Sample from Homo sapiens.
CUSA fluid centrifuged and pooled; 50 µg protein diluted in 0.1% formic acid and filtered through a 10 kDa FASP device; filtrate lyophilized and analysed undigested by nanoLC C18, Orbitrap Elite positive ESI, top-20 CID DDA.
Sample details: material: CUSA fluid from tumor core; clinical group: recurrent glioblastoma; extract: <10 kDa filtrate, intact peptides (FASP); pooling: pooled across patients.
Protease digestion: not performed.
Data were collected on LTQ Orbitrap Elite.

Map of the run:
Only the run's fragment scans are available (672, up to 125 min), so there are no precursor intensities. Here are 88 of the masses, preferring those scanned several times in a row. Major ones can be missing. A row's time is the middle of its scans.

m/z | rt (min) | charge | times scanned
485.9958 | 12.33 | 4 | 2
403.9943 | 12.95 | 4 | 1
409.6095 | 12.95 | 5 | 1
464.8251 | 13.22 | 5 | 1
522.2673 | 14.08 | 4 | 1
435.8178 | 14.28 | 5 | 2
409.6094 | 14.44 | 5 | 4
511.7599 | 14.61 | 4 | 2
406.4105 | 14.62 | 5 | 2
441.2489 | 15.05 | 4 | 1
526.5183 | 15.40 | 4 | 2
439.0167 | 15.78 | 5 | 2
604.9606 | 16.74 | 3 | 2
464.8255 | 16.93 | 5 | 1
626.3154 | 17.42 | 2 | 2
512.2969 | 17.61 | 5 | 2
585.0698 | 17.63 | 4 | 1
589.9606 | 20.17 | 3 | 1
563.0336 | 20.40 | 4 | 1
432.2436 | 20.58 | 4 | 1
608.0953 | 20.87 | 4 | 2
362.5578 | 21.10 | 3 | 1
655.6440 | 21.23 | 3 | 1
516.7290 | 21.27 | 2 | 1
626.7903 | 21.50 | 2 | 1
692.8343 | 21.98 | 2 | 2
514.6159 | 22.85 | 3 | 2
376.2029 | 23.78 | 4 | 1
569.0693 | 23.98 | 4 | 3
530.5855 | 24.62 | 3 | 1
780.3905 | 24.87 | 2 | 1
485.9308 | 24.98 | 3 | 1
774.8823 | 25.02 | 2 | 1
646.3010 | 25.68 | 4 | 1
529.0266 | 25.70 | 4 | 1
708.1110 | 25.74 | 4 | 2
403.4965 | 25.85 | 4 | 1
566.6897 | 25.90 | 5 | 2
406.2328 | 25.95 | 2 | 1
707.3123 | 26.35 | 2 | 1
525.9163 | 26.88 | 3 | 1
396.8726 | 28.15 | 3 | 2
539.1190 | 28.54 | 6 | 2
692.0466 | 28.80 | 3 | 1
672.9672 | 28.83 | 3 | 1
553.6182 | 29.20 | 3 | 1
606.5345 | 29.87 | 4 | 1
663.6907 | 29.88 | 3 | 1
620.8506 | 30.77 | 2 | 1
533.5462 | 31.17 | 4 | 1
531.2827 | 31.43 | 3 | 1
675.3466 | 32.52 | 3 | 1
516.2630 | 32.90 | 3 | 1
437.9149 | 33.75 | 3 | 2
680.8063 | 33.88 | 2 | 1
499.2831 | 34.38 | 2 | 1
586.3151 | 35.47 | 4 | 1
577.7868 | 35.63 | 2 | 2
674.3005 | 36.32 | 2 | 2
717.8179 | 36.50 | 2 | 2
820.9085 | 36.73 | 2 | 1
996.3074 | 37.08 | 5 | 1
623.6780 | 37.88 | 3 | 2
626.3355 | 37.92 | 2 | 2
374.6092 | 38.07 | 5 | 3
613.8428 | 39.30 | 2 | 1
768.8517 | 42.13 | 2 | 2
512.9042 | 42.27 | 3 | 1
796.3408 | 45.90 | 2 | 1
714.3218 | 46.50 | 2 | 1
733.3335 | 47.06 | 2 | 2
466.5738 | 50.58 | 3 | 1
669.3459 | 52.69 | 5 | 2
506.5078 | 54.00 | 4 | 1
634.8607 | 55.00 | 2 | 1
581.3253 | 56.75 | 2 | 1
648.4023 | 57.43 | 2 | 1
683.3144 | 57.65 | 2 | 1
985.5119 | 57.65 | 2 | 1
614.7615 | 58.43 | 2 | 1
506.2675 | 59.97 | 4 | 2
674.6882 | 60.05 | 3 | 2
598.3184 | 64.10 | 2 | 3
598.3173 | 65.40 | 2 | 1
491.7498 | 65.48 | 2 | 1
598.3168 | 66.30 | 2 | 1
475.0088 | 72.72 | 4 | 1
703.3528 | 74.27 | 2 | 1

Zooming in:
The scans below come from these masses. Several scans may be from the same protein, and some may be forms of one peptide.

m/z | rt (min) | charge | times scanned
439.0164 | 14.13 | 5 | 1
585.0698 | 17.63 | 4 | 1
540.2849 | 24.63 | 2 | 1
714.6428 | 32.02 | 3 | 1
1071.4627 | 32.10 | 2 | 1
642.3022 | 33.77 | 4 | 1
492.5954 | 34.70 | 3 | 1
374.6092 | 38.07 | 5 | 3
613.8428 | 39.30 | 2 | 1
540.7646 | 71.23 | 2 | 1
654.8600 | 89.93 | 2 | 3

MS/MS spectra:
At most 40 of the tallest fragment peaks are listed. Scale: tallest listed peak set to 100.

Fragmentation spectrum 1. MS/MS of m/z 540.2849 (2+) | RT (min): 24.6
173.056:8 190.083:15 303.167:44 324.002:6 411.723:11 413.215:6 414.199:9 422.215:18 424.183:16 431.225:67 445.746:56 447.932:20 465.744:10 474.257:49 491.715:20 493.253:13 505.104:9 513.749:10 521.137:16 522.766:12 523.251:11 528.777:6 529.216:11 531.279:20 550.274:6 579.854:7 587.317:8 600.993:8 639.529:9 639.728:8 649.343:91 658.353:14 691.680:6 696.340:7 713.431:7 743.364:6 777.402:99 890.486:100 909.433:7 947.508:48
Fragment ions: 190.08: y2, 303.17: y3, 431.23: y4, 587.32: y6, 658.35: y7, 422.22: b4, 493.25: b5, 550.27: b6, 649.34: b7, 777.40: b8, 890.49: b9, 445.75: b9^2, 947.51: b10, 474.26: b10^2, 173.06: y2-NH3, 413.22: y4-H2O, 414.20: y4-NH3, 465.74: b10-NH3^2, 531.28: p-H2O^2
Rank 1: HVGQAGVQIGN (confidence 0.98)
Source protein: Tubulin alpha-1A chain (TUBA1A, Q71U36) (or a close relative)

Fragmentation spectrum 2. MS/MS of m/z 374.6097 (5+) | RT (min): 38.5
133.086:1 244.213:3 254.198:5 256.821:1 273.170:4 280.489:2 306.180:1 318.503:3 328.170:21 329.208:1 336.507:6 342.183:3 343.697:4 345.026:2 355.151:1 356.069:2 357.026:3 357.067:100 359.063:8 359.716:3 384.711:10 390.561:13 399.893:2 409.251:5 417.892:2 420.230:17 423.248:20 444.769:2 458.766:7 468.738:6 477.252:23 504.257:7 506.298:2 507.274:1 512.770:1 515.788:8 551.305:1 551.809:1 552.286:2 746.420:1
Fragment ions: 328.17: y5^2, 384.71: y6^2, 280.49: y7^3, 477.25: y8^2, 318.50: y8^3, 512.77: y9^2, 342.18: y9^3, 417.89: y12^3, 746.42: b7, 423.25: b8^2, 458.77: b9^2, 515.79: b10^2, 551.31: b11^2, 468.74: y8-NH3^2, 504.26: y9-NH3^2, 507.27: b10-NH3^2, 551.81: b11^2 M+1
Rank 1: YQKVVAGVANALAHKYH (confidence 0.99)
Source protein: Hemoglobin subunit beta (HBB, P68871) (or a close relative)

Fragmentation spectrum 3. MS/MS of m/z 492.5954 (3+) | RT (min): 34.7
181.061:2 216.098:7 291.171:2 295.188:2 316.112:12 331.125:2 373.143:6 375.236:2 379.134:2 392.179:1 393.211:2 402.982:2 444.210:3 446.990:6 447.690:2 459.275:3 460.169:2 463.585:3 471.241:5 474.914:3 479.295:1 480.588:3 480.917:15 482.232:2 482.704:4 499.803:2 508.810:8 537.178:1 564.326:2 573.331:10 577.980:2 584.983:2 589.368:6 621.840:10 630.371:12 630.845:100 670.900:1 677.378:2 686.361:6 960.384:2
Fragment ions: 375.24: y3, 589.37: y5, 295.19: y5^2, 459.28: y8^2, 508.81: y9^2, 573.33: y10^2, 630.85: y11^2, 463.59: y12^3, 216.10: b2, 331.13: b3, 460.17: b4, 444.21: b8^2, 499.80: y9-H2O^2, 564.33: y10-H2O^2, 621.84: y11-H2O^2, 686.36: y12-NH3^2
Rank 1: SQDEVKAETIRSL (confidence 0.99)
Source protein: Synapsin-1 (SYN1, P17600)

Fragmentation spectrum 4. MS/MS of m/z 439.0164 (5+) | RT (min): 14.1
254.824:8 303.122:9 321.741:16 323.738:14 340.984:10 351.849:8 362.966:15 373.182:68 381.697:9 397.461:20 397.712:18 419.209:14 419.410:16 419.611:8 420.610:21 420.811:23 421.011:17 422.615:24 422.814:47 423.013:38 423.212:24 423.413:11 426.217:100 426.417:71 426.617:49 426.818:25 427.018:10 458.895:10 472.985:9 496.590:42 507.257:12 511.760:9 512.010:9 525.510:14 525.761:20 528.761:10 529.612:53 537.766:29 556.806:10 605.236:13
Fragment ions: 537.77: y9^2, 528.76: y9-H2O^2
Rank 1: GLMTAVGQMLDEKMSLCHAR (confidence 0.60)
Source protein: Spermatogenesis-associated protein 31A1 (SPATA31A1, Q5TZJ5) (or a close relative), if the peptide is right

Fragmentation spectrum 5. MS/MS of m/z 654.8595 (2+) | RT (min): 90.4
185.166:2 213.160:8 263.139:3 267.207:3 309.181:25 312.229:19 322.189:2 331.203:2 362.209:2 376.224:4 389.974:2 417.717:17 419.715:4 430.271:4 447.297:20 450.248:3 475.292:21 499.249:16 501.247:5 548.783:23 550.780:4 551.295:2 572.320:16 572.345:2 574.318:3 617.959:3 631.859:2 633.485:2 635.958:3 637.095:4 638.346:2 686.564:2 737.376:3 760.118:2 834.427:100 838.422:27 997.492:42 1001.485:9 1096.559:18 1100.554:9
Fragment ions: 322.19: y2, 450.25: y3, 551.30: y4, 737.38: y5, 834.43: y6, 417.72: y6^2, 997.49: y7, 499.25: y7^2, 1096.56: y8, 548.78: y8^2, 213.16: b2, 312.23: b3, 475.29: b4, 572.35: b5, 572.32: b9^2, 185.17: a2, 447.30: a4, 263.14: int(VY), 362.21: int(VVY)
Rank 1: LVVYPWTQRF (confidence 0.90)
Source protein: Hemoglobin subunit beta (HBB, P68871) (or a close relative)

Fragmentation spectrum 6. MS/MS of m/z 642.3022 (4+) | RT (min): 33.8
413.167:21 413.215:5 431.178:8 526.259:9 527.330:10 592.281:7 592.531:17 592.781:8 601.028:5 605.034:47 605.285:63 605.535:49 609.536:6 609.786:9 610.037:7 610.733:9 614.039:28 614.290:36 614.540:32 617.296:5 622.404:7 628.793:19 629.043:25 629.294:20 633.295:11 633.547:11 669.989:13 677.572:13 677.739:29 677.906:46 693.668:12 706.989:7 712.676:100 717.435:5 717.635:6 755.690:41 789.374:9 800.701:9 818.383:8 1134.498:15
Fragment ions: 413.22: y4, 526.26: y9^2, 669.99: y17^3, 693.67: y18^3, 712.68: y19^3, 755.69: y20^3, 789.37: y21^3, 592.28: y21^4, 818.38: y22^3, 614.04: y22^4, 431.18: b4, 413.17: b4-H2O, 592.53: y21^4 M+1, 592.78: y21^4 M+2, 614.29: y22^4 M+1, 614.54: y22^4 M+2
Rank 1: (ac)-ASTEGANNM(ox)PKQVEVRMHDSHLG (confidence 0.70); or (ac)-ASTEGANNMPKQVEVRM(ox)HDSHLG (confidence 0.15)
The fragments leave the site open.
Source protein: Excitatory amino acid transporter 2 (SLC1A2, P43004)

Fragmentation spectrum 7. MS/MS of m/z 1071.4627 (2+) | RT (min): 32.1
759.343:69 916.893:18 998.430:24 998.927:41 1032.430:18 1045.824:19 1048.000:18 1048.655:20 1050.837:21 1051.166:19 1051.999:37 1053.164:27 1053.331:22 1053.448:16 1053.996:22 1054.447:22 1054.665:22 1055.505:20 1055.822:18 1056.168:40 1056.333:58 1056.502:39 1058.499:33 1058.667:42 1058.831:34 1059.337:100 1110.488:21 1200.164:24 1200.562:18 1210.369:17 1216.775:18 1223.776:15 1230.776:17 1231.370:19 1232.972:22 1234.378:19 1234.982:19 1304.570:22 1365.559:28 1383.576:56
Fragment ions: 759.34: y6, 1110.49: y9, 1304.57: y11, 1032.43: b9, 1383.58: b12, 916.89: b16^2, 998.43: b17^2, 1365.56: b12-H2O, 998.93: b17^2 M+1
Rank 1: LTTDEYDGHSTYPSHQYQ (confidence 0.90)
Source protein: Flavin reductase (NADPH) (BLVRB, P30043)

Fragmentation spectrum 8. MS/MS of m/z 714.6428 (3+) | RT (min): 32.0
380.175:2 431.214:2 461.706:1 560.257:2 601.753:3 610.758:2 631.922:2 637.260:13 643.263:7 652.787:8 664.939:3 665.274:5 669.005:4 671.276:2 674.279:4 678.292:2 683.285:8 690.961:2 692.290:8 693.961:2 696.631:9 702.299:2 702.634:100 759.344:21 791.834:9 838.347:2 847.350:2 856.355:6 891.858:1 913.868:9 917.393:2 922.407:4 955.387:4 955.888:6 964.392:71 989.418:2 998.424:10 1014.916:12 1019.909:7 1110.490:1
The same neutral mass as scan 7, at another charge and at about the same time. Shared peaks include that scan's b17^2, y6 and y9.
Fragment ions: 759.34: y6, 380.18: y6^2, 922.41: y7, 461.71: y7^2, 1110.49: y9, 652.79: y11^2, 791.83: y13^2, 856.36: y14^2, 913.87: y15^2, 964.39: y16^2, 643.26: y16^3, 1014.92: y17^2, 431.21: b4, 560.26: b5, 838.35: b7, 610.76: b11^2, 692.29: b12^2, 998.42: b17^2, 847.35: y14-H2O^2, 955.39: y16-H2O^2, 955.89: y16-NH3^2, 601.75: b11-H2O^2, 683.29: b12-H2O^2, 989.42: b17-H2O^2
Rank 1: LTTDEYDGHSTYPSHQYQ (confidence 0.99)
Source protein: Flavin reductase (NADPH) (BLVRB, P30043)

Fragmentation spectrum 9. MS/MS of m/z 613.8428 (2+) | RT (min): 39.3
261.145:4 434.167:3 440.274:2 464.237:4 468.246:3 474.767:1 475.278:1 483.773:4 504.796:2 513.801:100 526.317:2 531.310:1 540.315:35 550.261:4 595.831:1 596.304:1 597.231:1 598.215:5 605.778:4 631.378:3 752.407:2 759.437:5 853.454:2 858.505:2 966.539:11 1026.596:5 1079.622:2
Fragment ions: 261.15: y2, 475.28: y4, 631.38: y5, 759.44: y6, 858.51: y7, 1026.60: y9, 513.80: y9^2, 468.25: b5, 596.30: b6, 752.41: b7, 853.45: b8, 966.54: b9, 483.77: b9^2, 1079.62: b10, 540.32: b10^2, 504.80: y9-H2O^2, 474.77: b9-H2O^2, 531.31: b10-H2O^2
Rank 1: AEPAVQRTLLE (confidence 0.90)

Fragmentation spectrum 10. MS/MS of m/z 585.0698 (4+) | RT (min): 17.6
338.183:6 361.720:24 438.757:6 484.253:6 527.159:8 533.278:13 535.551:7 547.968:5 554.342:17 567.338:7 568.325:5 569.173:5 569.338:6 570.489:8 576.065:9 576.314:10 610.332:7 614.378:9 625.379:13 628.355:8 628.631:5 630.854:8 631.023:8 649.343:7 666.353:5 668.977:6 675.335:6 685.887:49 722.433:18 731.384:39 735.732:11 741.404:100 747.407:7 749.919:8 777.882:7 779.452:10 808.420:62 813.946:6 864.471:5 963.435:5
Fragment ions: 554.34: y5, 625.38: y6, 722.43: y7, 361.72: y7^2, 779.45: y8, 438.76: y9^2, 685.89: y14^2, 749.92: y15^2, 813.95: y16^2, 864.47: y17^2, 610.33: b6, 484.25: b9^2, 731.38: b14^2, 808.42: b16^2, 666.35: b20^3, 741.40: b22^3, 628.36: y13-H2O^2
Rank 1: RTGPPTTQQPRPSGPGPAGRPKP (confidence 0.99)
Source protein: Synapsin-1 (SYN1, P17600)

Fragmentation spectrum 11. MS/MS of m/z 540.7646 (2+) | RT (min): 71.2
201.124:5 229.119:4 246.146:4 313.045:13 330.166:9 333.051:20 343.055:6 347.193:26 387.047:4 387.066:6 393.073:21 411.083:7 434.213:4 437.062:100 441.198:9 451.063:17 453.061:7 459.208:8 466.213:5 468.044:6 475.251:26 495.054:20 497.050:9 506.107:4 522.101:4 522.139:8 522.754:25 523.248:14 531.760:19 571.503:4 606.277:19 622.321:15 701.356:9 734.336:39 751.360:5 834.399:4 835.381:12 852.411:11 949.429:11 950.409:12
Fragment ions: 246.15: y2, 347.19: y3, 475.25: y4, 622.32: y5, 751.36: y6, 852.41: y7, 229.12: b2, 330.17: b3, 459.21: b4, 606.28: b5, 734.34: b6, 835.38: b7, 949.43: b8, 834.40: y7-H2O, 441.20: b4-H2O, 201.12: a2, 531.76: p-H2O^2
Rank 1: DLTEFQTNL (confidence 0.99)
Source protein: Tubulin alpha-1A chain (TUBA1A, Q71U36) (or a close relative)

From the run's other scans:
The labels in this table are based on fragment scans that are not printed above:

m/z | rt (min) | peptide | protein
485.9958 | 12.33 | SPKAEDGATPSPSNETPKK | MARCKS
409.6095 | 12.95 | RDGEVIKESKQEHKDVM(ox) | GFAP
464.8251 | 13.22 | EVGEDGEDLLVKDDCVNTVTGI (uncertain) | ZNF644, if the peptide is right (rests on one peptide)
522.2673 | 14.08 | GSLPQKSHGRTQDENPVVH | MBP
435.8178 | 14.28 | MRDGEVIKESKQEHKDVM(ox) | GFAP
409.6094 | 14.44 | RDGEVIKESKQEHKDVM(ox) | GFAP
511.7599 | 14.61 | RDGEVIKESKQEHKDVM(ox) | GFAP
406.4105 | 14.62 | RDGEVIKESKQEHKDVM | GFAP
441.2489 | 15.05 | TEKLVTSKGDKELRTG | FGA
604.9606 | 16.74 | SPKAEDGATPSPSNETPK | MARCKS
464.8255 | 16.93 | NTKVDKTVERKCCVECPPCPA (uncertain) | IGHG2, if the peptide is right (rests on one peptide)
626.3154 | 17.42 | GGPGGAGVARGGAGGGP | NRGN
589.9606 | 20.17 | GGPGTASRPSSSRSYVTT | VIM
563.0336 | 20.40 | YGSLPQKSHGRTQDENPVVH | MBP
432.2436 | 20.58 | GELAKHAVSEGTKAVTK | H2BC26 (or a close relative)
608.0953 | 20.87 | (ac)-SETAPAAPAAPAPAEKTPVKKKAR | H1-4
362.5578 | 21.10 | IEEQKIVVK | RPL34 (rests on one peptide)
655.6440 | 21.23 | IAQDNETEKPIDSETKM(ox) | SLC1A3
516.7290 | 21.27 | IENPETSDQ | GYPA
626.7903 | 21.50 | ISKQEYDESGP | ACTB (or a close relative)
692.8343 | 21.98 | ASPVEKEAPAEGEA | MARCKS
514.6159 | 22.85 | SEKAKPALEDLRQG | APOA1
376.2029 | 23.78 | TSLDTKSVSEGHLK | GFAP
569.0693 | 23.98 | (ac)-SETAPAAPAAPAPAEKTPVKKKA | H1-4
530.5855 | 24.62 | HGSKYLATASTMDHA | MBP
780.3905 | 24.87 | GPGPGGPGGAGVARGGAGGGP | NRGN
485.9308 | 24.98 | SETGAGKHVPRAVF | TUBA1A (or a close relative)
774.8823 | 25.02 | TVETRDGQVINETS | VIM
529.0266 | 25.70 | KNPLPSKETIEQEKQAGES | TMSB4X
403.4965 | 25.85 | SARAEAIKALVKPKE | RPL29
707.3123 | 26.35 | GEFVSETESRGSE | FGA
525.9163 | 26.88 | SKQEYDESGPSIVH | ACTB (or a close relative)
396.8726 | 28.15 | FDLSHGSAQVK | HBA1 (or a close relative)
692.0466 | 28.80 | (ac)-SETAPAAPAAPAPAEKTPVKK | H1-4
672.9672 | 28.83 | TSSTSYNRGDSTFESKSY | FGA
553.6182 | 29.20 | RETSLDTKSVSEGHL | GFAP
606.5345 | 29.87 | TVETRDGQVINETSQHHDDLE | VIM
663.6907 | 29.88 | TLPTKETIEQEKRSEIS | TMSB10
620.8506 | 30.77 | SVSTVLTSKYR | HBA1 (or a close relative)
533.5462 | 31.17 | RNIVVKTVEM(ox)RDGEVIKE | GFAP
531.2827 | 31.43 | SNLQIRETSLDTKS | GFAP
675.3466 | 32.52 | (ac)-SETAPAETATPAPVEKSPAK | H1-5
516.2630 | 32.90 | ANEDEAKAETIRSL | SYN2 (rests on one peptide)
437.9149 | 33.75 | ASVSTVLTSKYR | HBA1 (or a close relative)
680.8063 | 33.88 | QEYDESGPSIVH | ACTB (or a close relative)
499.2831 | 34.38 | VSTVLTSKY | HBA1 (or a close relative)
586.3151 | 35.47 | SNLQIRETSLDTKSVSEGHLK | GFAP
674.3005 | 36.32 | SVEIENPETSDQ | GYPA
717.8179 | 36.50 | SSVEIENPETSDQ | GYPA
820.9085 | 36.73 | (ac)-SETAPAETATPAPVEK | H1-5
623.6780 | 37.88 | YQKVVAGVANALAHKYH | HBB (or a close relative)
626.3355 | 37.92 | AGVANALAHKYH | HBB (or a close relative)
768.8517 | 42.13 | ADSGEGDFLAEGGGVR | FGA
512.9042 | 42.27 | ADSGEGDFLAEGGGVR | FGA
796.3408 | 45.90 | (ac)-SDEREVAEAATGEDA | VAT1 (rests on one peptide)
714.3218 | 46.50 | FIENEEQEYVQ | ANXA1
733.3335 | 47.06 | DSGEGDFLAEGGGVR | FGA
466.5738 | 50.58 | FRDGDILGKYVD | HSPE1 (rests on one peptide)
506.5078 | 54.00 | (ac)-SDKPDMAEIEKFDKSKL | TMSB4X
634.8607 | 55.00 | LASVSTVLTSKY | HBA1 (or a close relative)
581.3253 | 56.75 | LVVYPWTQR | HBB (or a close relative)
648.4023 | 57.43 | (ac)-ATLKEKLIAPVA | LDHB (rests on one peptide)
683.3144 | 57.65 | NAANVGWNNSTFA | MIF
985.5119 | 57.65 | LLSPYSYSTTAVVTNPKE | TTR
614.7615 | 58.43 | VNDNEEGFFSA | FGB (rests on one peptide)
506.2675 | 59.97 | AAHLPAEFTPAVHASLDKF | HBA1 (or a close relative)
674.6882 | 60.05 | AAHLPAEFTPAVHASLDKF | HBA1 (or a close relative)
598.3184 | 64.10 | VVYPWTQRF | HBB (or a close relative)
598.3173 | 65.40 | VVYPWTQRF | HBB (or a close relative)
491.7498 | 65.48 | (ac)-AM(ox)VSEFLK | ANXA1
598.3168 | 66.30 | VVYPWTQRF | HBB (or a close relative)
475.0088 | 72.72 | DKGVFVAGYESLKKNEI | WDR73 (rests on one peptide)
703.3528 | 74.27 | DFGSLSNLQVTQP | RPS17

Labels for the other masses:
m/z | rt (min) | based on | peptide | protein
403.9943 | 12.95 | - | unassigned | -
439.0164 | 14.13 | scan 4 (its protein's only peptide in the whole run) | GLMTAVGQMLDEKMSLCHAR (uncertain) | SPATA31A1 (or a close relative), if the peptide is right (rests on one peptide)
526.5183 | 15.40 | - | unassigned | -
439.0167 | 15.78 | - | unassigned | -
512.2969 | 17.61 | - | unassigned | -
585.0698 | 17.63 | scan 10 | RTGPPTTQQPRPSGPGPAGRPKP | SYN1
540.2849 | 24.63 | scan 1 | HVGQAGVQIGN | TUBA1A (or a close relative)
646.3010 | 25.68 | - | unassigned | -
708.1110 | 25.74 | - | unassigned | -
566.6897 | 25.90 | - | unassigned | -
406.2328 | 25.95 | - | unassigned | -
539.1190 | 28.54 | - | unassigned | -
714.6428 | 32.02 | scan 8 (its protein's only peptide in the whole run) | LTTDEYDGHSTYPSHQYQ | BLVRB (rests on one peptide)
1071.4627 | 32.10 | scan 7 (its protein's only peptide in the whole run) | LTTDEYDGHSTYPSHQYQ | BLVRB (rests on one peptide)
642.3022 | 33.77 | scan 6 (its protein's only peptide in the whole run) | (ac)-ASTEGANNM(ox)PKQVEVRMHDSHLG (site uncertain) | SLC1A2 (rests on one peptide)
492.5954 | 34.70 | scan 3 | SQDEVKAETIRSL | SYN1
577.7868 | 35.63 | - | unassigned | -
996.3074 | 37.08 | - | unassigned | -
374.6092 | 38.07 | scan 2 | YQKVVAGVANALAHKYH | HBB (or a close relative)
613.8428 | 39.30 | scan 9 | AEPAVQRTLLE | -
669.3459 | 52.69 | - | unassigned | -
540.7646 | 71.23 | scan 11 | DLTEFQTNL | TUBA1A (or a close relative)
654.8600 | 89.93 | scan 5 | LVVYPWTQRF | HBB (or a close relative)

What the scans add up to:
- Scans 1 and 11: 2 peptides of Tubulin alpha-1A chain (TUBA1A, Q71U36). These scans cover residues 8-18 and 251-259 of its 451 residues. Each could also come from a close relative.
- Scans 2 and 5: 2 peptides of Hemoglobin subunit beta (HBB, P68871). These scans cover residues 33-42 and 131-147 of its 147 residues. Each could also come from a close relative.
- Scans 3 and 10: 2 peptides of Synapsin-1 (SYN1, P17600). These scans cover residues 612-634 and 683-695 of its 705 residues.